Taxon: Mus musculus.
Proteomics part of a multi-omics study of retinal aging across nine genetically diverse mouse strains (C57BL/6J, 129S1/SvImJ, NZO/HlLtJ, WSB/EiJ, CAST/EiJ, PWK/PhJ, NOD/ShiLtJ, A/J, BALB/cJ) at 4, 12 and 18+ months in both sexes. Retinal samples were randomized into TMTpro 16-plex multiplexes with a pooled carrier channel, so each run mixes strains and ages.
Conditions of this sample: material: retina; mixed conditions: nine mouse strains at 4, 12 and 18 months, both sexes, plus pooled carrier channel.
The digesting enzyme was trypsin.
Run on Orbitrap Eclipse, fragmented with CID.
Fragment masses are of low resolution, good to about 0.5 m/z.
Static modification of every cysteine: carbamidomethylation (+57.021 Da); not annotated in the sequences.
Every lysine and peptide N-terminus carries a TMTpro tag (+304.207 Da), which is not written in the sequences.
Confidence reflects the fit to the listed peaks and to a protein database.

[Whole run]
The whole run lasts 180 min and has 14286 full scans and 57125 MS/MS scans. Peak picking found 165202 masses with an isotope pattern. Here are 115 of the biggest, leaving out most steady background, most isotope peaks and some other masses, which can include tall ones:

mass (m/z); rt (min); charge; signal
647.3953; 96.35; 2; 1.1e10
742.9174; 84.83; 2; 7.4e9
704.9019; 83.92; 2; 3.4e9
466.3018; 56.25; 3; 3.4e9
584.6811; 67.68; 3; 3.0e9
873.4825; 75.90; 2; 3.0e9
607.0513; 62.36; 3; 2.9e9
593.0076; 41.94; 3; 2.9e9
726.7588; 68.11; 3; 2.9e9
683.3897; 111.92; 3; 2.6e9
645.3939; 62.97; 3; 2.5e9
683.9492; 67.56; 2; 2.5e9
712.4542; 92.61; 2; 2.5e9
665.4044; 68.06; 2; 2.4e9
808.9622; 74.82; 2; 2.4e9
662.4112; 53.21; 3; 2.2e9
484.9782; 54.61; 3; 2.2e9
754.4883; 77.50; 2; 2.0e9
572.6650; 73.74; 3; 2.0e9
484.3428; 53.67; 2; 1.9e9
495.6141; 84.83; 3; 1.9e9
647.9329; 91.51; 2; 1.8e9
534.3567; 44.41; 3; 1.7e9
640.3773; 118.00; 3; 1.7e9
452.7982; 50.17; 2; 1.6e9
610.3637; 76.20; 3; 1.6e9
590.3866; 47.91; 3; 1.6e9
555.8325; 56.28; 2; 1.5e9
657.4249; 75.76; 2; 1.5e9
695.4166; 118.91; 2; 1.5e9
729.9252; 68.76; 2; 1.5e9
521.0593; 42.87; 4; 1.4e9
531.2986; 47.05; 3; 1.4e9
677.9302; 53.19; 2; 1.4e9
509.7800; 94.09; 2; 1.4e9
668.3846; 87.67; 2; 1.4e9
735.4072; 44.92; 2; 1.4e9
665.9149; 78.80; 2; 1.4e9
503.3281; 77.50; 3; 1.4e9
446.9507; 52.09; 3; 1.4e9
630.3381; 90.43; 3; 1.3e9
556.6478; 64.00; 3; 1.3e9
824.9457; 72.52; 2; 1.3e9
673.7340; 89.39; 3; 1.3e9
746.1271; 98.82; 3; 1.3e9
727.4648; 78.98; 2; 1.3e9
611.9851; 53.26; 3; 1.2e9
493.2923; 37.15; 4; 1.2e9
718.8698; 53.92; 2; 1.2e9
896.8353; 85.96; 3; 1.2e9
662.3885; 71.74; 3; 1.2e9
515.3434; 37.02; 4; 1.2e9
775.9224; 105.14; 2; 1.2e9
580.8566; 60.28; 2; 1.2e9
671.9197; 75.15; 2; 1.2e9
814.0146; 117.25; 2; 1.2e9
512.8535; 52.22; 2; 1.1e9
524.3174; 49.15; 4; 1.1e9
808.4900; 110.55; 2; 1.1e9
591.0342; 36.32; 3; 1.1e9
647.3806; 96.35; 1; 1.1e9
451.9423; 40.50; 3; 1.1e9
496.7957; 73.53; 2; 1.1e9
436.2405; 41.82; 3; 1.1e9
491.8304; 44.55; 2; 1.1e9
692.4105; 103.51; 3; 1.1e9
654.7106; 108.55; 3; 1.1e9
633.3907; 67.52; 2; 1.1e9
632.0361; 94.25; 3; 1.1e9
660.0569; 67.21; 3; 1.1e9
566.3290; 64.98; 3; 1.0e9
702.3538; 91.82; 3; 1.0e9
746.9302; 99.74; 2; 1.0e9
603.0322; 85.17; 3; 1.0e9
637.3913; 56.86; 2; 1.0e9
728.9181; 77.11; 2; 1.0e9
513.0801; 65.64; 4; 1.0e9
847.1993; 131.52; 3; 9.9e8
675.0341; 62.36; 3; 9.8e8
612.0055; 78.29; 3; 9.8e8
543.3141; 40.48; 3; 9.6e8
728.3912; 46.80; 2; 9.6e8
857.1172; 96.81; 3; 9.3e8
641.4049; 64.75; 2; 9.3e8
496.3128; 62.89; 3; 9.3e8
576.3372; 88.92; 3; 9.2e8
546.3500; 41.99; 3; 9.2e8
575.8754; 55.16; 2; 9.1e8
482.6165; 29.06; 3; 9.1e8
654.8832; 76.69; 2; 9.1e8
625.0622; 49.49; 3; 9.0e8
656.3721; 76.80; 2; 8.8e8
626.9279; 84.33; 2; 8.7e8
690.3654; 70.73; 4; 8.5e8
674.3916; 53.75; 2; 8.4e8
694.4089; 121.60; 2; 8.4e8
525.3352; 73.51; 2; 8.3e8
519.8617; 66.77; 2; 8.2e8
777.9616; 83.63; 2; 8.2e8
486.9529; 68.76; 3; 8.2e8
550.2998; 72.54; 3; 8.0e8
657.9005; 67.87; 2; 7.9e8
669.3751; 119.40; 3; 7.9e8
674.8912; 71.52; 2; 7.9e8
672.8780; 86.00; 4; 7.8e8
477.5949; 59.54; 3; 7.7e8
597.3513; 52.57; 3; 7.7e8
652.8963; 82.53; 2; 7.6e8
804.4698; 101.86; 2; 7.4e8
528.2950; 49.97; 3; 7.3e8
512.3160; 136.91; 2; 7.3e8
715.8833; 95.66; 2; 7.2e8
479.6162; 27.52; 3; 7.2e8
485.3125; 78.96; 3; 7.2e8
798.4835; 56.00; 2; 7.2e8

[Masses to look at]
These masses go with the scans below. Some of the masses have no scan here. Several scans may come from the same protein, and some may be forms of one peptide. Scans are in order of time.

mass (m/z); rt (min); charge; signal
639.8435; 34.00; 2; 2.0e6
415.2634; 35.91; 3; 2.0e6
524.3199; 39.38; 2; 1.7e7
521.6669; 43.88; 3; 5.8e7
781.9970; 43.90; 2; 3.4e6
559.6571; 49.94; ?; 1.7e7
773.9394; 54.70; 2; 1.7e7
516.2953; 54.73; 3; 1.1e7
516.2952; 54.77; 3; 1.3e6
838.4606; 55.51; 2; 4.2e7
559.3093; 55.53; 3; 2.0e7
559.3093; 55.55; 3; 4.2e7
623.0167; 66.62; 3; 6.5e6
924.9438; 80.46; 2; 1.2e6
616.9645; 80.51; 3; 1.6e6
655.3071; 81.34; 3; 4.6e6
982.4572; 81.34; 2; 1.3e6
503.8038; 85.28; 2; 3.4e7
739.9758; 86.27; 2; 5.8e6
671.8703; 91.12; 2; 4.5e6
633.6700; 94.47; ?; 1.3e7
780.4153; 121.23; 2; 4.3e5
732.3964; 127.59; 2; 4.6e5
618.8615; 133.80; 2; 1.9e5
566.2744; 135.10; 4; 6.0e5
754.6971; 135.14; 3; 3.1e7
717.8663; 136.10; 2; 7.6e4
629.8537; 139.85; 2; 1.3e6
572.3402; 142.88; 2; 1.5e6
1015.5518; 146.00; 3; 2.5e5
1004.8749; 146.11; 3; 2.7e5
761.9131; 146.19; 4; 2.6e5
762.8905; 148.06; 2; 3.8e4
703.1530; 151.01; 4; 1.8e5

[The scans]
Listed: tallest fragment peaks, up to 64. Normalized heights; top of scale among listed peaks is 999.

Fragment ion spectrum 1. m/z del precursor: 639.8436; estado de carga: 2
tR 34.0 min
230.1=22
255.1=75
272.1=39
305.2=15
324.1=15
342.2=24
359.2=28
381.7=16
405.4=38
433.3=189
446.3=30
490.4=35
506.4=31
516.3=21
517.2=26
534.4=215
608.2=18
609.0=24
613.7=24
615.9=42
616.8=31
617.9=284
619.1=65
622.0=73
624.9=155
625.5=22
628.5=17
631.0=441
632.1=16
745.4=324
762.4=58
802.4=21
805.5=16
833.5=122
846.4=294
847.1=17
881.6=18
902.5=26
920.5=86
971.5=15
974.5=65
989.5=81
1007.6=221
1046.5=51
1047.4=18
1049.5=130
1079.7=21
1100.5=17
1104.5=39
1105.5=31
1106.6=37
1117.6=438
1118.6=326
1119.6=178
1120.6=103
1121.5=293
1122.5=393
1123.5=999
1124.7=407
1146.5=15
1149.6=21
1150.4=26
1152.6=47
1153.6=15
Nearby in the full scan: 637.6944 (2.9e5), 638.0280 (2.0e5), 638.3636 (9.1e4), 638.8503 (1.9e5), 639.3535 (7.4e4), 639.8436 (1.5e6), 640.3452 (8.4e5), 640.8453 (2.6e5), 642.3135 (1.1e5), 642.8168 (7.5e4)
Rank 1: QTPMASSPR (almost certain)
Source protein: Heterochromatin protein 1-binding protein 3 (Hp1bp3, Q3TEA8)
Labelled peaks: 631.0 [precursor-H2O++] | 745.4 [y7] | 846.4 [y8] | 1007.6 [b7] | 534.4 [b2] | 433.3 [b1] | 833.5 [b5] | 920.5 [b6] | 989.5 [b7-H2O] | 255.1 [y2-NH3] | 762.4 [b4] | 1104.5 [b8] | 272.1 [y2] | 405.4 [a1] | 506.4 [a2] | 1105.5 [b8 isotope] | 446.3 [y4] | 359.2 [y3] | 902.5 [b6-H2O] | 342.2 [y3-NH3] | 516.3 [b2-H2O]

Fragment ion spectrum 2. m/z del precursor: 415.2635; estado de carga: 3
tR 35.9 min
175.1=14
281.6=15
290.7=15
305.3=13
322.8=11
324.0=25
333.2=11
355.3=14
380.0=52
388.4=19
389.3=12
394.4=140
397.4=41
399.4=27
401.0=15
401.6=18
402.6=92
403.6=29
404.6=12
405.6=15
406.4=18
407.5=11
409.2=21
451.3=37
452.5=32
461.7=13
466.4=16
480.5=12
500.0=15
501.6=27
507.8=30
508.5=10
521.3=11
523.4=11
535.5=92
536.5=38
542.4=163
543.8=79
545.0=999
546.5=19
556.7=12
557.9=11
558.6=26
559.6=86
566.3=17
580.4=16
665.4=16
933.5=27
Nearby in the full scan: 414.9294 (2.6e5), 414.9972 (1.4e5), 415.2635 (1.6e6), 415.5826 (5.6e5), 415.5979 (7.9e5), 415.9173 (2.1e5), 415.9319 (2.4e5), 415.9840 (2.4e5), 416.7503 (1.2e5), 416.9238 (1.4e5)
Rank 1: unidentified

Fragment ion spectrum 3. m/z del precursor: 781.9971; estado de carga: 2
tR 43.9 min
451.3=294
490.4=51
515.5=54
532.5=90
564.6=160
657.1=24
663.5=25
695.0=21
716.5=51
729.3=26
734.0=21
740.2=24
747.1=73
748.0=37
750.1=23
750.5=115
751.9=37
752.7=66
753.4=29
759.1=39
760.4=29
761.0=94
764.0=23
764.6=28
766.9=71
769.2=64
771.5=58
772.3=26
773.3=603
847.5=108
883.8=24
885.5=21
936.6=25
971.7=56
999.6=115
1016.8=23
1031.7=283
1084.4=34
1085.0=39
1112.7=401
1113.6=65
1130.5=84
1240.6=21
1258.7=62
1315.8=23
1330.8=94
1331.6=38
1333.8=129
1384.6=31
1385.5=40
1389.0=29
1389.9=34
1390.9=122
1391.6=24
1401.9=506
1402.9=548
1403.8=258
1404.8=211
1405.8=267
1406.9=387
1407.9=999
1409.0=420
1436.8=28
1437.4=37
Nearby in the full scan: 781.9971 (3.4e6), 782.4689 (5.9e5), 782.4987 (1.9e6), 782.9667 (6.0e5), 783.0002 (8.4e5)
Rank 1: ARPSPSVIK (almost certain)
Source protein: Heterochromatin protein 1-binding protein 3 (Hp1bp3, Q3TEA8)
Labelled peaks: 773.3 [precursor-H2O++] | 1112.7 [b8] | 451.3 [y1] | 1031.7 [y7] | 564.6 [y2] | 999.6 [b7] | 750.5 [y4] | 847.5 [y5] | 532.5 [b2] | 1113.6 [b8 isotope] | 515.5 [b2-NH3] | 716.5 [b4] | 663.5 [y3]

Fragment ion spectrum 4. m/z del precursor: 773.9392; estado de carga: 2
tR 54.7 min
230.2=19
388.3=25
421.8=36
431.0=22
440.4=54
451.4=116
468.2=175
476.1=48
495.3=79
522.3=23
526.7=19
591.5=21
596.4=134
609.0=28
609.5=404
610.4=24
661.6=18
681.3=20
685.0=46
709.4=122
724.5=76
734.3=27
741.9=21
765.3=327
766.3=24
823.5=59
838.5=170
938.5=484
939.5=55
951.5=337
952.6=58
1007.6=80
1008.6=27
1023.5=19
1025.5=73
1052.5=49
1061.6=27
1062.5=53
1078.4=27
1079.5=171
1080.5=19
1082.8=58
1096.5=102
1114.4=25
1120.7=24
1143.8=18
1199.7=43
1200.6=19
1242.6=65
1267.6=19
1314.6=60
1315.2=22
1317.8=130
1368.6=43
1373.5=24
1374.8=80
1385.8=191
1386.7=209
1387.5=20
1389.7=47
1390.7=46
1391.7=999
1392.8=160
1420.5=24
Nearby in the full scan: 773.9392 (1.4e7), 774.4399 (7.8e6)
Rank 1: YQLNDSAK (almost certain)
Source protein: Guanine nucleotide-binding protein G(o) subunit alpha (Gnao1, P18872)
Labelled peaks: 938.5 [b5] | 609.5 [y3] | 951.5 [y6] | 765.3 [precursor-H2O++] | 468.2 [b1] | 1079.5 [y7 or b7-NH3] | 838.5 [y5] | 596.4 [b2] | 709.4 [b3] | 451.4 [y1] | 1096.5 [b7] | 1007.6 [b6-H2O] | 724.5 [y4] | 1025.5 [b6] | 823.5 [b4] | 952.6 [y6 isotope] | 939.5 [b5 isotope] | 440.4 [a1] | 1062.5 [y7-NH3] | 1078.4 [b7-H2O] | 1061.6 [y7-H2O] | 610.4 [y3 isotope] | 522.3 [y2]

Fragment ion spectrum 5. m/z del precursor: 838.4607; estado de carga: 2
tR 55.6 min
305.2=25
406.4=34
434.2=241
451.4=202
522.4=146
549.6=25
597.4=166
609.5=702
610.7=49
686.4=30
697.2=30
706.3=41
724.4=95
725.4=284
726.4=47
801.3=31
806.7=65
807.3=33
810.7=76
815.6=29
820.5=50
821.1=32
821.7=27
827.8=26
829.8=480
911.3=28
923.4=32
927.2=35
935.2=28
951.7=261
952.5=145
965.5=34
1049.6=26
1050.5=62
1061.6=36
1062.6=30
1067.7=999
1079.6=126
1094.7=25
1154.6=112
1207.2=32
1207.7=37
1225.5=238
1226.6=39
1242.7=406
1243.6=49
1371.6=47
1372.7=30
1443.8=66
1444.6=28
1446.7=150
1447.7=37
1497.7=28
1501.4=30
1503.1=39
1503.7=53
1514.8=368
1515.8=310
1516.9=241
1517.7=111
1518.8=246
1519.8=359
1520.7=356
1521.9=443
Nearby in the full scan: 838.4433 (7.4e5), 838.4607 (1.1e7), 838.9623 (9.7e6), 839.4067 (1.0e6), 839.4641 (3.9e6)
Relative to scan 4, this peptide measures about 129.04 Da heavier. Shared peaks include scan 4's y1, y2, y3, y4 and y6. Shifted by that mass: that scan's b1 to 597.4 (b2 here), b2 to 725.4 (b3 here), b4 to 952.5 (b5 here), b5 to 1067.7 (b6 here), b6 to 1154.6 (b7 here).
Rank 1: EYQLNDSAK (almost certain)
Source protein: Guanine nucleotide-binding protein G(o) subunit alpha (Gnao1, P18872)
Labelled peaks: 1067.7 [b6] | 609.5 [y3] | 829.8 [precursor-H2O++] | 1242.7 [y8] | 725.4 [b3] | 951.7 [y6] | 434.2 [b1] | 1225.5 [b8] | 451.4 [y1] | 597.4 [b2] | 522.4 [y2] | 952.5 [b5] | 1079.6 [y7] | 1154.6 [b7] | 724.4 [y4] | 1050.5 [b6-NH3] | 1243.6 [y8 isotope] | 726.4 [b3 isotope] | 706.3 [y4-H2O] | 1226.6 [b8 isotope] | 1207.7 [b8-H2O] | 1061.6 [y7-H2O] | 406.4 [a1] | 1049.6 [b6-H2O]

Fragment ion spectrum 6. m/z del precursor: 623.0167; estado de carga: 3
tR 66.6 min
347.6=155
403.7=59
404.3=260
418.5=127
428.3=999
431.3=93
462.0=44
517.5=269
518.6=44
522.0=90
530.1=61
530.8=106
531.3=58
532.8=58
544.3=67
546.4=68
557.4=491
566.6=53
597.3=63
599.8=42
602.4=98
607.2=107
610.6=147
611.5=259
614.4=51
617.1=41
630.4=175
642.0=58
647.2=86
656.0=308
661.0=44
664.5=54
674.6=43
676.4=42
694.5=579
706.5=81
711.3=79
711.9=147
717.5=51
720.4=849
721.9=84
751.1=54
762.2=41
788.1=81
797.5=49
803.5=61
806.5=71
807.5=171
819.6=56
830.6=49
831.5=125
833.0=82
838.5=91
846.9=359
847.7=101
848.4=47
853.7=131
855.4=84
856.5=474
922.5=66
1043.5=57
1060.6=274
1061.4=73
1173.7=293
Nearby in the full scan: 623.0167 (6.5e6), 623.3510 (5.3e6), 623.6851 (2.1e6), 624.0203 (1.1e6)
Rank 1: LVLSNNDLHEPGVR (almost certain)
Source protein: Ribonuclease inhibitor (Rnh1, Q91VI7)
Labelled peaks: 428.3 [y4] | 720.4 [b10++] | 694.5 [y6] | 557.4 [y5] | 846.9 [b13++] | 656.0 [b9++] | 1173.7 [b8] | 1060.6 [b7] | 517.5 [b2] | 404.3 [y7++] | 630.4 [b3] | 807.5 [y7] | 418.5 [b1] | 831.5 [b5] | 530.8 [b7++] | 602.4 [a3] | 522.0 [b7-H2O++] | 1061.4 [b7 isotope] | 922.5 [y8] | 717.5 [b4] | 797.5 [b12++] | 462.0 [y8++] | 518.6 [b2 isotope]

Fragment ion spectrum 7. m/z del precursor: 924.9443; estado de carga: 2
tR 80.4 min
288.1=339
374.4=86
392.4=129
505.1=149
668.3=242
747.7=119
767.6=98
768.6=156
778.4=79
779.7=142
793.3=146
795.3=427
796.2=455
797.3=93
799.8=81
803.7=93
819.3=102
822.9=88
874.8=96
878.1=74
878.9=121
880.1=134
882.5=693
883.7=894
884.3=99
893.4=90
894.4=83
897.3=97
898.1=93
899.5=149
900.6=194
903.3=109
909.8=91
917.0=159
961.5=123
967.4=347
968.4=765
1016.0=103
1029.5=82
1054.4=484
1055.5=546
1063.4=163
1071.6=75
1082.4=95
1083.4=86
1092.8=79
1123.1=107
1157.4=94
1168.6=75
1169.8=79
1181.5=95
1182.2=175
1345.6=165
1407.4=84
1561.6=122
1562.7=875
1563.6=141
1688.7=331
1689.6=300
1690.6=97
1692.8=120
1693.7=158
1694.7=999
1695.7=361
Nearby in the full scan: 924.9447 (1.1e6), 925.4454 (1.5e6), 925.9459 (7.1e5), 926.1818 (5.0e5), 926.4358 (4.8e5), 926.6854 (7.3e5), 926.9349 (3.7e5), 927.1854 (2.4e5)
Rank 1: SLYVDGDCTMDIR (almost certain)
Source protein: Profilin-2 (Pfn2, Q9JJV2)
Labelled peaks: 882.5 [b5] | 1054.4 [b7] | 795.3 [y6] | 967.4 [y8] | 288.1 [y2] | 668.3 [b3] | 1561.6 [b11] | 1082.4 [y9] | 1181.5 [y10] | 778.4 [y6-NH3]

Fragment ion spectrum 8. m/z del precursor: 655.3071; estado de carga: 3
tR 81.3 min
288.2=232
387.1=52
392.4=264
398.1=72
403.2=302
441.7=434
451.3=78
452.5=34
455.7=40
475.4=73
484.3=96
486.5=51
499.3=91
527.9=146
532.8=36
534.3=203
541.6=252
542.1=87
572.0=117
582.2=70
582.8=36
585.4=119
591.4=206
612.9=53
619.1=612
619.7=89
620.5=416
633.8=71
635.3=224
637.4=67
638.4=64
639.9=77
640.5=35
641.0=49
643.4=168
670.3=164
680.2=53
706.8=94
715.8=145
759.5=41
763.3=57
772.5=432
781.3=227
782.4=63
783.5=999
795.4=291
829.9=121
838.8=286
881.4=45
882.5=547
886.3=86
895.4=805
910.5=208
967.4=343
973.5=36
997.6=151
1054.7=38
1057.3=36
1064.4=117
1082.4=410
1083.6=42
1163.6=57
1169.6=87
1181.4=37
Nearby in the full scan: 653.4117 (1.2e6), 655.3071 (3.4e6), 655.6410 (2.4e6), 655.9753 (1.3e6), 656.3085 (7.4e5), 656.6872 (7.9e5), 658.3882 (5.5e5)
Relative to scan 7, the neutral mass is about 115.03 Da heavier. Recurring here: scan 7's y2, y6, y8, y9 and y10. Shifted by that mass: that scan's b3 to 783.5 (b4 here), b5 to 997.6 (b6 here), b7 to 1169.6 (b8 here).
Rank 1: DSLYVDGDCTMDIR (almost certain)
Source protein: Profilin-2 (Pfn2, Q9JJV2)
Labelled peaks: 783.5 [b4] | 895.4 [b13++] | 882.5 [b5] | 772.5 [b11-H2O++] | 620.5 [b3] | 1082.4 [y9] | 967.4 [y8] | 403.2 [y3] | 795.4 [y6] | 838.8 [b12++] | 392.4 [b4++ or a1] | 541.6 [y9++] | 288.2 [y2] | 781.3 [b11++] | 635.3 [y5] | 910.5 [y7] | 591.4 [y10++] | 534.3 [y4] | 997.6 [b6] | 527.9 [b7++] | 715.8 [b10++] | 829.9 [b12-H2O++] | 585.4 [b8++] | 484.3 [y8++] | 706.8 [b10-H2O++] | 499.3 [b6++] | 1169.6 [b8] | 455.7 [y7++] | 1054.7 [b7] | 1181.4 [y10] | 532.8 [y9-H2O++]

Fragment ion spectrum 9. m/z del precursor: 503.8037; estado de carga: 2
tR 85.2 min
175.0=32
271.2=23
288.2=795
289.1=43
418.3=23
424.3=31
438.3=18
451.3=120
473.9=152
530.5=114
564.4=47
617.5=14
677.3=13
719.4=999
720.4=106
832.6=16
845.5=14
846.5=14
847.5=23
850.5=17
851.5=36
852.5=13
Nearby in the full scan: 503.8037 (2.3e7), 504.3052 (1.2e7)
Rank 1: no confident match

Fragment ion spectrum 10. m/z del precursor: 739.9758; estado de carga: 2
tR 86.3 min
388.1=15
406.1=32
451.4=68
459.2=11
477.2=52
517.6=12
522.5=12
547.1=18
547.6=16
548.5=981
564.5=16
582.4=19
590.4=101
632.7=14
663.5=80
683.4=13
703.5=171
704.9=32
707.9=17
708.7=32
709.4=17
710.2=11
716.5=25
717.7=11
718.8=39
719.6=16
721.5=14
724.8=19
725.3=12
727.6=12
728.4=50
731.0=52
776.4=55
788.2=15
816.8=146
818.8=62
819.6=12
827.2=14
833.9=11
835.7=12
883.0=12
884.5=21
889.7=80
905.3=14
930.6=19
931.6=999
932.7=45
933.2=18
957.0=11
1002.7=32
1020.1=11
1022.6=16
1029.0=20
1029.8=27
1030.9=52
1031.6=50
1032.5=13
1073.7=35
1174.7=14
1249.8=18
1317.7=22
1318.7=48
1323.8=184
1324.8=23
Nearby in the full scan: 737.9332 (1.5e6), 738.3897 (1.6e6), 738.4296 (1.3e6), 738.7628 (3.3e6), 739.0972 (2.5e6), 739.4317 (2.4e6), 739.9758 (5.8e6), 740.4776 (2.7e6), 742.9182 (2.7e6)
Rank 1: TALLIDPK (almost certain)
Source protein: Puromycin-sensitive aminopeptidase (Npepps, Q11011)
Labelled peaks: 931.6 [b6] | 548.5 [y2] | 703.5 [b4] | 816.8 [b5] | 590.4 [b3] | 663.5 [y3] | 889.7 [y5] | 451.4 [y1] | 776.4 [y4] | 731.0 [precursor-H2O++] | 477.2 [b2] | 932.7 [b6 isotope] | 1073.7 [y7] | 1002.7 [y6]

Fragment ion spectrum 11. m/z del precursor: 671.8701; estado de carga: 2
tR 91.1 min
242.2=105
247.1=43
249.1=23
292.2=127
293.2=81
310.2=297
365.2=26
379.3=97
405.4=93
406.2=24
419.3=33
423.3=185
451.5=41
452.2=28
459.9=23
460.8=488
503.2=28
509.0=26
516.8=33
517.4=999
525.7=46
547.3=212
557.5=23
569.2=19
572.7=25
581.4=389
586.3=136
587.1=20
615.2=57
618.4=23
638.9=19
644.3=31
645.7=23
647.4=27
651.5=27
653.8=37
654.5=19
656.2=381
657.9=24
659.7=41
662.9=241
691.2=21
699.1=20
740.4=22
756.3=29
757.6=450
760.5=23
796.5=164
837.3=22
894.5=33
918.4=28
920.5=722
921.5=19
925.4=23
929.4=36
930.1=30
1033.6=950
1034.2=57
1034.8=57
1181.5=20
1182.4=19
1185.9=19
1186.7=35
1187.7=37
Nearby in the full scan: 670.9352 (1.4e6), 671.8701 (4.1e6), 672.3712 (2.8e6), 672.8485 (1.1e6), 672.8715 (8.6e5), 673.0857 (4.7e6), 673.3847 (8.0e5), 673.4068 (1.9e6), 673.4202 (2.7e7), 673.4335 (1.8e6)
Rank 1: NQPIYIQY (almost certain)
Source protein: Polypyrimidine tract-binding protein 2 (Ptbp2, Q91Z31)
Labelled peaks: 1033.6 [b6] | 920.5 [b5] | 757.6 [b4] | 310.2 [y2] | 662.9 [precursor-H2O++] | 547.3 [b2] | 423.3 [y3] | 796.5 [y6] | 586.3 [y4] | 292.2 [y2-H2O] | 405.4 [y3-H2O] | 419.3 [b1] | 644.3 [b3] | 740.4 [b4-NH3] | 587.1 [y4 isotope] | 921.5 [b5 isotope]

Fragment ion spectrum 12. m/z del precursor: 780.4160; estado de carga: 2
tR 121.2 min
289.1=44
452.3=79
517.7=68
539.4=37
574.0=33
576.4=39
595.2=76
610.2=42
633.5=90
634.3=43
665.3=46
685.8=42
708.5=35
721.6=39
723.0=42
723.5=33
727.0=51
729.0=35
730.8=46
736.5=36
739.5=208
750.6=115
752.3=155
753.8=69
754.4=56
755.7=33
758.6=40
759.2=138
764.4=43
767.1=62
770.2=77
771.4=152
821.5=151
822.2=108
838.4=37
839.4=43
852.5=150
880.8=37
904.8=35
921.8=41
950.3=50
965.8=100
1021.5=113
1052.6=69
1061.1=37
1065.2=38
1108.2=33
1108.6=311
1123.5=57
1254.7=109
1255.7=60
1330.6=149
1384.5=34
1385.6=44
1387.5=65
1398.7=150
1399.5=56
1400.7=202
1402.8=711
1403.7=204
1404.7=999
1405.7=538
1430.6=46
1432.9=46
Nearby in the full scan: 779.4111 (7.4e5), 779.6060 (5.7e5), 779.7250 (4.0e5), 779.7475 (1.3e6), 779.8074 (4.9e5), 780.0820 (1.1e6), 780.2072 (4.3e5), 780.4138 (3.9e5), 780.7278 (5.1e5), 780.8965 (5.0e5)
Rank 1: FSAELLSAMMR (almost certain)
Source protein: Guanine nucleotide-binding protein G(o) subunit alpha (Gnao1, P18872)
Labelled peaks: 1108.6 [y10] | 739.5 [b4] | 771.4 [precursor-H2O++] | 821.5 [y7] | 852.5 [b5] | 1021.5 [y9] | 1254.7 [b9] | 965.8 [b6] | 452.3 [b1] | 595.2 [y5] | 1052.6 [b7] | 1255.7 [b9 isotope] | 1123.5 [b8] | 1385.6 [b10] | 610.2 [b3] | 721.6 [b4-H2O] | 539.4 [b2] | 708.5 [y6]

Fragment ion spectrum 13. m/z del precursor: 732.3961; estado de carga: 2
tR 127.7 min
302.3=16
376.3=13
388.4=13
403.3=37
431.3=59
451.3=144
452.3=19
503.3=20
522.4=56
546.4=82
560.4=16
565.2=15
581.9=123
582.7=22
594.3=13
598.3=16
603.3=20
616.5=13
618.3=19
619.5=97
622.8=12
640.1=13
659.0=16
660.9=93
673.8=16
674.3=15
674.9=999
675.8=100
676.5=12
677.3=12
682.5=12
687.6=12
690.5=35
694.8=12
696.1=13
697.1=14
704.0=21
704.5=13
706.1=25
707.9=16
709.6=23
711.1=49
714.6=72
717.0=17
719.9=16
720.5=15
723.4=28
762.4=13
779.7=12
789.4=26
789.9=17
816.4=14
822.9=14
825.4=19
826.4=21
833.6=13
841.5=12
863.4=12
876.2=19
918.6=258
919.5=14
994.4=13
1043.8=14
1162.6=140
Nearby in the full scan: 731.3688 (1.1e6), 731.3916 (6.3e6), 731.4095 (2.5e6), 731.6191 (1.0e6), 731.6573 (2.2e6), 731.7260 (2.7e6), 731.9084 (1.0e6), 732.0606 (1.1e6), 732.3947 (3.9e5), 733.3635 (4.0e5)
Rank 1: AAGVSVEPFWP (almost certain)
Source protein: Large ribosomal subunit protein P1 (Rplp1, P47955)
Labelled peaks: 674.9 [y5 or b10++] | 918.6 [b7] | 1162.6 [b9] | 546.4 [y4] | 431.3 [y3-H2O] | 690.5 [b5] | 723.4 [precursor-H2O++] | 789.4 [b6] | 603.3 [b4] | 919.5 [b7 isotope]

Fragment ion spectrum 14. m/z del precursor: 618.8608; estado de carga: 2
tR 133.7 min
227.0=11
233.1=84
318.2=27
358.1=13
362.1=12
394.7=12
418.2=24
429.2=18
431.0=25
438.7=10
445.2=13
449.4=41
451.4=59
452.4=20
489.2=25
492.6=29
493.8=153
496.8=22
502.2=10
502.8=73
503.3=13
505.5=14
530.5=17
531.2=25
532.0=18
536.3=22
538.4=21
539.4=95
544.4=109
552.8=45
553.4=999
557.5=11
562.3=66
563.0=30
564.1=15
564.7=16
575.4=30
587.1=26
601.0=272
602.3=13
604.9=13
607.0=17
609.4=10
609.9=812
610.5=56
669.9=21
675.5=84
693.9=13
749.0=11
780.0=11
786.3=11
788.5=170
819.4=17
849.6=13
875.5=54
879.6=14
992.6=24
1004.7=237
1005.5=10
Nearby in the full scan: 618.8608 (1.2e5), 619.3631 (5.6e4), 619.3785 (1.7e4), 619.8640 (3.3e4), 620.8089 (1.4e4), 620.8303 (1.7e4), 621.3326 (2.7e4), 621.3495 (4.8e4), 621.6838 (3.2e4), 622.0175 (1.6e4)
Rank 1: IAWISETL (almost certain)
Source protein: ATP-binding cassette sub-family E member 1 (Abce1, P61222)
Labelled peaks: 609.9 [precursor-H2O++] | 1004.7 [b6] | 788.5 [b4] | 544.4 [y5-H2O] | 233.1 [y2] | 675.5 [b3] | 562.3 [y5] | 875.5 [b5] | 449.4 [y4] | 489.2 [b2] | 418.2 [b1] | 1005.5 [b6 isotope]

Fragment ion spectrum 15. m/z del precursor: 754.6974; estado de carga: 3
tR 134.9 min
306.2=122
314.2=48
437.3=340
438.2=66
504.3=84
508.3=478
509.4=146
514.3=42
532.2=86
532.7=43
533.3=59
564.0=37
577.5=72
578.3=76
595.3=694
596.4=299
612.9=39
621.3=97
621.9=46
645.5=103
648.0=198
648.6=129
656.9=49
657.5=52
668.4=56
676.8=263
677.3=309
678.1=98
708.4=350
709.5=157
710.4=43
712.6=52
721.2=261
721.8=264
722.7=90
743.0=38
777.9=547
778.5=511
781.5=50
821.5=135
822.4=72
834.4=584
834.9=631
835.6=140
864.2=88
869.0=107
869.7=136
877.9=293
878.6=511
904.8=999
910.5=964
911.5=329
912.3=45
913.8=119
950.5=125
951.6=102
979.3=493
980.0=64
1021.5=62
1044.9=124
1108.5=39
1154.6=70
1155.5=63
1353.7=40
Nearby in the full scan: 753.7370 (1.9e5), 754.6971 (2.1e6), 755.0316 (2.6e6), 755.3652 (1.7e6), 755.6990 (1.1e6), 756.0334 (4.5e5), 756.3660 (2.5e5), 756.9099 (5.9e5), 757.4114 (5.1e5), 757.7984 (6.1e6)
Compared with scan 12, the neutral mass is about 702.25 Da heavier. The peaks in common include scan 12's y5, y6, y7, y9 and y10. Shifted by that mass: scan 12's b1 to 1154.6 (b7 here).
Rank 1: MEDTEPFSAELLSAMMR (almost certain)
Source protein: Guanine nucleotide-binding protein G(o) subunit alpha (Gnao1, P18872)
Labelled peaks: 910.5 [b5] | 595.3 [y5] | 834.4 [b12++] | 777.9 [b11++] | 979.3 [b15++] | 508.3 [y4] | 708.4 [y6] | 437.3 [y3] | 911.5 [b5 isotope] | 677.3 [y12++] | 596.4 [y5 isotope] | 877.9 [b13++] | 721.2 [b10++] | 648.0 [b9-H2O++] | 709.5 [y6 isotope] | 509.4 [y4 isotope] | 821.5 [y7] | 950.5 [y8] | 1044.9 [b16++] | 306.2 [y2] | 913.8 [b14++ or y16++] | 869.0 [b13-H2O++] | 621.3 [b8++] | 504.3 [b6++] | 578.3 [y5-NH3] | 822.4 [y7 isotope] | 1154.6 [b7] | 438.2 [y3 isotope] | 1155.5 [b7 isotope] | 1021.5 [y9] | 781.5 [b4] | 656.9 [b9++] | 1108.5 [y10]

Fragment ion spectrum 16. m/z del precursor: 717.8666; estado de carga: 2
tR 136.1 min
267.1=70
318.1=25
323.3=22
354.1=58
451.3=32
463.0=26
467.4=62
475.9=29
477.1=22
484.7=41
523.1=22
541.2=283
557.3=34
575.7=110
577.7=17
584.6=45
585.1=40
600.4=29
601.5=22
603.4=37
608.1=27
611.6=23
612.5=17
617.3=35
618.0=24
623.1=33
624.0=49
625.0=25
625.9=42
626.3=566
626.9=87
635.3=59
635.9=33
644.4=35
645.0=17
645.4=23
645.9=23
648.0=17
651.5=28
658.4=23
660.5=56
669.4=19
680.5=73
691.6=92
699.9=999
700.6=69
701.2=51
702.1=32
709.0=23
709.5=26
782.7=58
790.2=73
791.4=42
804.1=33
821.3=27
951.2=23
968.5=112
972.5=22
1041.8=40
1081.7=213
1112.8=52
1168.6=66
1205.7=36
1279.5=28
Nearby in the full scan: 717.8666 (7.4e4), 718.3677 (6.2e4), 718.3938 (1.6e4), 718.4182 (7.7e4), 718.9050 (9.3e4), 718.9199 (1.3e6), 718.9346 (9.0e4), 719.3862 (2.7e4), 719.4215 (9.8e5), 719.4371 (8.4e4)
Rank 1: TAMSSWLSTF (highly likely)
Source protein: Late secretory pathway protein AVL9 homolog (Avl9, Q80U56)
Labelled peaks: 1081.7 [b7] | 968.5 [b6] | 267.1 [y2] | 1168.6 [b8] | 467.4 [y4] | 635.3 [y5-H2O] | 354.1 [y3]

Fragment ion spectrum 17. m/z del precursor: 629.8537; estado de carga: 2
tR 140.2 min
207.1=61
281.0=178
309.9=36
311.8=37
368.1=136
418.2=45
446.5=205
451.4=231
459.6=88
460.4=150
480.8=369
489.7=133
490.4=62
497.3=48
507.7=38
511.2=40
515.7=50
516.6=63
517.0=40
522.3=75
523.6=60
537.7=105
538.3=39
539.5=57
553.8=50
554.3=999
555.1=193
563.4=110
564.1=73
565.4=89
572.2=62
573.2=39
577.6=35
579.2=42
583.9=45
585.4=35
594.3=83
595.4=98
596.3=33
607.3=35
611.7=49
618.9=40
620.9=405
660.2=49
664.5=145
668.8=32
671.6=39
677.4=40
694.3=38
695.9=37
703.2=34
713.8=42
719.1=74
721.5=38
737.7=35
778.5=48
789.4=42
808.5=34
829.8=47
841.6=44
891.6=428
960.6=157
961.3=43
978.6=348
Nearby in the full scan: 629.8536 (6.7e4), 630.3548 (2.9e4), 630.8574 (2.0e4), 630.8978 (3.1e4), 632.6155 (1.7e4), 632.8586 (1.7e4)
Rank 1: LFVGGLSFD (almost certain)
Source protein: Cold-inducible RNA-binding protein (Cirbp, P60824)
Labelled peaks: 891.6 [b6] | 620.9 [precursor-H2O++] | 978.6 [b7] | 281.0 [y2] | 960.6 [b7-H2O] | 664.5 [b3] | 368.1 [y3] | 595.4 [y6] | 565.4 [b2] | 778.5 [b5] | 538.3 [y5] | 721.5 [b4] | 596.3 [y6 isotope]

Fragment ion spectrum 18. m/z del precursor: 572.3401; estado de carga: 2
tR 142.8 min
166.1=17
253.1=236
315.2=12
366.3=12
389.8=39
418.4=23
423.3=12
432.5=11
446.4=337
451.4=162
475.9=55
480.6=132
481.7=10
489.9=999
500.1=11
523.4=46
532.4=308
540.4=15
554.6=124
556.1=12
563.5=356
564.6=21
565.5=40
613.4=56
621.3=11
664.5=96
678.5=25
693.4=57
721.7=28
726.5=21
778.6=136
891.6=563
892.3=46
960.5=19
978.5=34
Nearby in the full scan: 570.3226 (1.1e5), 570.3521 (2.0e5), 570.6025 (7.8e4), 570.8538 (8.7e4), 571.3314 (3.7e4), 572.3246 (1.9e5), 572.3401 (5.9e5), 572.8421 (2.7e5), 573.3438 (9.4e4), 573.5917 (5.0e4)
Compared with scan 17, the neutral mass is about 115.03 Da lighter. Recurring here: that scan's b2, b3, b4, b5, b6 and b7. Shifted by that mass: that scan's y3 to 253.1 (y2 here), y6 to 480.6 (y5 here).
Rank 1: LFVGGLSF (almost certain)
Source protein: Cold-inducible RNA-binding protein (Cirbp, P60824)
Labelled peaks: 891.6 [b6] | 563.5 [precursor-H2O++] | 253.1 [y2] | 778.6 [b5] | 480.6 [y5] | 664.5 [b3] | 565.5 [b2] | 978.5 [b7] | 721.7 [b4] | 418.4 [b1] | 726.5 [y7] | 366.3 [y3] | 481.7 [y5 isotope]

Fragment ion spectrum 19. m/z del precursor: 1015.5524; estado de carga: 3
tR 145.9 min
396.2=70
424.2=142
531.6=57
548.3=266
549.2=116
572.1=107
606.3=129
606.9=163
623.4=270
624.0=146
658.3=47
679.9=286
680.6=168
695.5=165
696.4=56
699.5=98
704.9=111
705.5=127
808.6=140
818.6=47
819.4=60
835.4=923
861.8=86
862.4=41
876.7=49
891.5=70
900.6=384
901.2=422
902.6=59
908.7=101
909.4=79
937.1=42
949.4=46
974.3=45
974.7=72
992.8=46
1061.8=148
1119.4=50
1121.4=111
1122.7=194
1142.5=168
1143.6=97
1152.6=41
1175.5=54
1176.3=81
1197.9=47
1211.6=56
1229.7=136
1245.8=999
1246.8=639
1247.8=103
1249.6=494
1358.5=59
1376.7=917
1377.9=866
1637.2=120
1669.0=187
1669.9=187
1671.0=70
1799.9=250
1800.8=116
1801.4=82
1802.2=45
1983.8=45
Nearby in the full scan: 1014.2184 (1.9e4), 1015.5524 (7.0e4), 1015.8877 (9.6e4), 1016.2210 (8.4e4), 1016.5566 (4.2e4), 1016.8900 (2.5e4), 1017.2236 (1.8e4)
Rank 1: GFSGTFQLSFPYYPSPGVLFPK (highly likely)
Source protein: Heterochromatin protein 1-binding protein 3 (Hp1bp3, Q3TEA8)
Labelled peaks: 1245.8 [y9] | 835.4 [y12++] | 1376.7 [b10] | 1377.9 [b10 isotope] | 1246.8 [y9 isotope] | 1249.6 [b20++] | 900.6 [b13++] | 623.4 [y9++] | 548.3 [y2] | 1799.9 [b13] | 1669.0 [y12] | 1669.9 [y12 isotope] | 1142.5 [b8] | 695.5 [y3] | 1061.8 [y7] | 808.6 [y4] | 1229.7 [b9] | 1800.8 [b13 isotope] | 549.2 [y2 isotope] | 704.9 [y10++] | 572.1 [b8++] | 908.7 [y13++] | 1143.6 [b8 isotope] | 891.5 [b13-H2O++] | 696.4 [y3 isotope] | 1211.6 [b9-H2O] | 1175.5 [b19++] | 1119.4 [b18++] | 992.8 [b15++] | 1983.8 [b15]

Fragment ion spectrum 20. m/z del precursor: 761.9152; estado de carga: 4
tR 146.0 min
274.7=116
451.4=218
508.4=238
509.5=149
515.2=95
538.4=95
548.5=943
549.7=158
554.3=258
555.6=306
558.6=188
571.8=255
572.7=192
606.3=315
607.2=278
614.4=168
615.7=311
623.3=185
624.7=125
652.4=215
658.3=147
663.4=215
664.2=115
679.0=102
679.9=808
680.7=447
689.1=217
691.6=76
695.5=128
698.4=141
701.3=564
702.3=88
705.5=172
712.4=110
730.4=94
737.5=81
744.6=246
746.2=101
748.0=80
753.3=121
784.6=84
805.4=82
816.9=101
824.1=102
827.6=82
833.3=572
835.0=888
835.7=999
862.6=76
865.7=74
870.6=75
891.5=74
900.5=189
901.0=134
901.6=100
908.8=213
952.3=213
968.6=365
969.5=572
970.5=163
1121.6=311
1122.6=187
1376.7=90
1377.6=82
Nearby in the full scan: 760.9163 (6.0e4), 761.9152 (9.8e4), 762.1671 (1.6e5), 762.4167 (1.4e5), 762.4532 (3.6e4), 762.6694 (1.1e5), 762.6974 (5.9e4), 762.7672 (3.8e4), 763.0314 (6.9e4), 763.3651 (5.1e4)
Same neutral mass as scan 19, at another charge and at about the same time. The peaks in common include that scan's b10, b13++, y2, y3, y12++ and y13++.
Rank 1: GFSGTFQLSFPYYPSPGVLFPK (highly likely)
Source protein: Heterochromatin protein 1-binding protein 3 (Hp1bp3, Q3TEA8)
Labelled peaks: 548.5 [y2] | 835.0 [y12++] | 451.4 [y1] | 952.3 [y14++] | 908.8 [y13++] | 900.5 [b13++] | 549.7 [y2 isotope] | 695.5 [y3] | 274.7 [y2++] | 1376.7 [b10] | 1377.6 [b10 isotope] | 737.5 [b11++] | 891.5 [b13-H2O++]

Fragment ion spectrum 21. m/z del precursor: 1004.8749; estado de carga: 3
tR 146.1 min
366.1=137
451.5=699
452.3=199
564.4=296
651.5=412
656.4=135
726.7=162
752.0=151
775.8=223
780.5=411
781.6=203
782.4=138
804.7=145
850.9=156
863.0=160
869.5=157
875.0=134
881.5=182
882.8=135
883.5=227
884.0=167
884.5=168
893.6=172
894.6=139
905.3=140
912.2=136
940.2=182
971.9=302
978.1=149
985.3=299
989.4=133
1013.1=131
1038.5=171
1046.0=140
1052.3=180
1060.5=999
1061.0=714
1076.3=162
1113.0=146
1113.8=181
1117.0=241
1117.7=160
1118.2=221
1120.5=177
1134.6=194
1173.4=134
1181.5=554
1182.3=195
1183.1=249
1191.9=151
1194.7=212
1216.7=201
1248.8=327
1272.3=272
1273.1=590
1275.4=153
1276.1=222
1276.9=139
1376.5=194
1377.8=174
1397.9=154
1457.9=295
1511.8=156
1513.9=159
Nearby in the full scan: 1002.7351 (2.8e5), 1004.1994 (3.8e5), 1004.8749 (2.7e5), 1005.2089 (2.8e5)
Rank 1: ELDLSNNCM(+15.99)GGPGVLQLLESLK selected as M+1 (about even); ELDLSNNCMGGP(+15.99)GVLQLLESLK selected as M+1 (less likely)
Positional isomers that this scan does not fully resolve.
Source protein: Ribonuclease inhibitor (Rnh1, Q91VI7)
Labelled peaks, assuming the first: 1060.5 [b17++] | 451.5 [y1] | 1181.5 [b19++] | 651.5 [y3] | 780.5 [y4] | 564.4 [y2] | 1272.3 [b21-H2O++] | 1117.0 [b18++] | 781.6 [y4 isotope] | 452.3 [y1 isotope] | 1134.6 [y7] | 881.5 [y14++] | 893.6 [y5] | 1117.7 [y7-NH3] | 1511.8 [b11] | 1397.9 [b9]

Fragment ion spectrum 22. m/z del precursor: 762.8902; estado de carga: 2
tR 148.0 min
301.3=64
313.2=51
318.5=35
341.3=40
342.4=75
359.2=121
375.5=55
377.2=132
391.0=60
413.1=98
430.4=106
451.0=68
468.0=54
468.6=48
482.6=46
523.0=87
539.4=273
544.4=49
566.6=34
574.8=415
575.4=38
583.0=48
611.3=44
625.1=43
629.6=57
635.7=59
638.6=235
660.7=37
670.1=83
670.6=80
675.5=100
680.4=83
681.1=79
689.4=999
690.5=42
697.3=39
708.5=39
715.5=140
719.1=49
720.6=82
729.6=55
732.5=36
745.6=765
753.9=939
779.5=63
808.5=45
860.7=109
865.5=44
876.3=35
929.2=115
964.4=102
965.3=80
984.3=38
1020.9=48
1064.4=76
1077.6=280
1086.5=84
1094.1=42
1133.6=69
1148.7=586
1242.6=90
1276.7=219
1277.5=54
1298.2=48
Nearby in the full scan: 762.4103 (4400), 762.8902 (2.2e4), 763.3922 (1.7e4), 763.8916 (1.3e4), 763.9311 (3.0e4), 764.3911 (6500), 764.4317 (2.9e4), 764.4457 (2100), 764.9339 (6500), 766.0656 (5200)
Rank 1: SMFFFLAQTE (almost certain)
Source protein: Splicing factor 3B subunit 3 (Sf3b3, Q921M3)
Labelled peaks: 753.9 [precursor-H2O++] | 1148.7 [b7] | 1077.6 [b6] | 1276.7 [b8] | 377.2 [y3] | 359.2 [y3-H2O] | 964.4 [b5] | 523.0 [b2] | 670.1 [b3] | 965.3 [b5 isotope] | 1133.6 [y9] | 1277.5 [b8 isotope] | 984.3 [y8-H2O]

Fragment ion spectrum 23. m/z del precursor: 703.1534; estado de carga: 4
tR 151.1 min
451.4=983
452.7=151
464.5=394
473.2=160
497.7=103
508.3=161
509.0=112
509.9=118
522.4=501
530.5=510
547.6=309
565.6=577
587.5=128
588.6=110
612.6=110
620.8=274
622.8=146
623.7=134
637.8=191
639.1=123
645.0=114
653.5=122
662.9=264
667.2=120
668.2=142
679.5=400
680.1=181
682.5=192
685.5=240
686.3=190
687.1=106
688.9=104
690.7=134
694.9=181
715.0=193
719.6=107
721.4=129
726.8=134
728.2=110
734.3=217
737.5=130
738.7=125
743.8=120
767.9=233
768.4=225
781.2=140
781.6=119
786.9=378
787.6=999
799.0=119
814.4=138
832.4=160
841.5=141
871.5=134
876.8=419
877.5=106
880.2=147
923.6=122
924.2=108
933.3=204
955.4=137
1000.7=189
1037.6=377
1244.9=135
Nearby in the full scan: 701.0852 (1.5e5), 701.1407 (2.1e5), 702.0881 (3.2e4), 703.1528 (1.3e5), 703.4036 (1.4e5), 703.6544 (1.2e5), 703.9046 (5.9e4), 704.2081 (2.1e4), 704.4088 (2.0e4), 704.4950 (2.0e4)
Rank 1: QQLASLIADLQSSVSNLSQAK (highly likely)
Source protein: Nuclear mitotic apparatus protein 1 (Numa1, E9Q7G0)
Labelled peaks: 451.4 [y1] | 565.6 [b8++] | 522.4 [y2] | 876.8 [y14++] | 679.5 [b10++] | 786.9 [b12++] | 1037.6 [b17++] | 662.9 [y10++] | 933.3 [y15++] | 832.4 [b5] | 880.2 [b14++] | 814.4 [b5-H2O] | 1244.9 [b9] | 737.5 [y4] | 923.6 [b15++] | 743.8 [b11++]

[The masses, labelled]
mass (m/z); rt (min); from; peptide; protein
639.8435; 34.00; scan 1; QTPMASSPR; Hp1bp3
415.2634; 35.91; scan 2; unlabelled; -
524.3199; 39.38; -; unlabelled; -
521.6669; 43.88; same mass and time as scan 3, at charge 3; ARPSPSVIK; Hp1bp3
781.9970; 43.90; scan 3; ARPSPSVIK; Hp1bp3
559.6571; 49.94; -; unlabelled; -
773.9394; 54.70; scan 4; YQLNDSAK; Gnao1
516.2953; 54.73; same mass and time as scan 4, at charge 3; YQLNDSAK; Gnao1
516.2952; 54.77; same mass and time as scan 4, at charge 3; YQLNDSAK; Gnao1
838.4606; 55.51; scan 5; EYQLNDSAK; Gnao1
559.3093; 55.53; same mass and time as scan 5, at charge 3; EYQLNDSAK; Gnao1
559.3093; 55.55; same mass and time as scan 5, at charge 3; EYQLNDSAK; Gnao1
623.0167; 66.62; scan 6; LVLSNNDLHEPGVR; Rnh1
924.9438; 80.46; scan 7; SLYVDGDCTMDIR; Pfn2
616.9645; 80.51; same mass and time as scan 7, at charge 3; SLYVDGDCTMDIR; Pfn2
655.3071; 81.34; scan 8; DSLYVDGDCTMDIR; Pfn2
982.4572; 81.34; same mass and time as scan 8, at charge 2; DSLYVDGDCTMDIR; Pfn2
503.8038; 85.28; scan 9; unlabelled; -
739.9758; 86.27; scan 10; TALLIDPK; Npepps
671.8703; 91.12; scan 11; NQPIYIQY; Ptbp2
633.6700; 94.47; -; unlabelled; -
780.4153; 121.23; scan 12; FSAELLSAMMR; Gnao1
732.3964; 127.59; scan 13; AAGVSVEPFWP; Rplp1
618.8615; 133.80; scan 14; IAWISETL; Abce1
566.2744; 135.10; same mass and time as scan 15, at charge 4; MEDTEPFSAELLSAMMR; Gnao1
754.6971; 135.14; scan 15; MEDTEPFSAELLSAMMR; Gnao1
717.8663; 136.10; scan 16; TAMSSWLSTF; Avl9
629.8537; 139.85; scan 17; LFVGGLSFD; Cirbp
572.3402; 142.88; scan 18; LFVGGLSF; Cirbp
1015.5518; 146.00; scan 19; GFSGTFQLSFPYYPSPGVLFPK; Hp1bp3
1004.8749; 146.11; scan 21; ELDLSNNCM(+15.99)GGPGVLQLLESLK selected as M+1 (site uncertain); Rnh1
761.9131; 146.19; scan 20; GFSGTFQLSFPYYPSPGVLFPK; Hp1bp3
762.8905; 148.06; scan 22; SMFFFLAQTE; Sf3b3
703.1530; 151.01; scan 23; QQLASLIADLQSSVSNLSQAK; Numa1

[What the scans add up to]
- Scans 1, 3, 19 and 20: 3 peptides of Heterochromatin protein 1-binding protein 3 (Hp1bp3, Q3TEA8). These scans cover residues 152-160, 404-425 and 510-518 of its 554 residues.
- Scans 4, 5, 12 and 15: 4 peptides of Guanine nucleotide-binding protein G(o) subunit alpha (Gnao1, P18872). These scans cover residues 114-130 and 146-154 of its 354 residues.
- Scans 6 and 21: 2 peptides of Ribonuclease inhibitor (Rnh1, Q91VI7). These scans cover residues 170-183 and 397-418 of its 456 residues.
- Scans 7 and 8: 2 peptides of Profilin-2 (Pfn2, Q9JJV2). These scans cover residues 76-89 of its 140 residues.
- Scans 17 and 18: 2 peptides of Cold-inducible RNA-binding protein (Cirbp, P60824). These scans cover residues 8-16 of its 172 residues.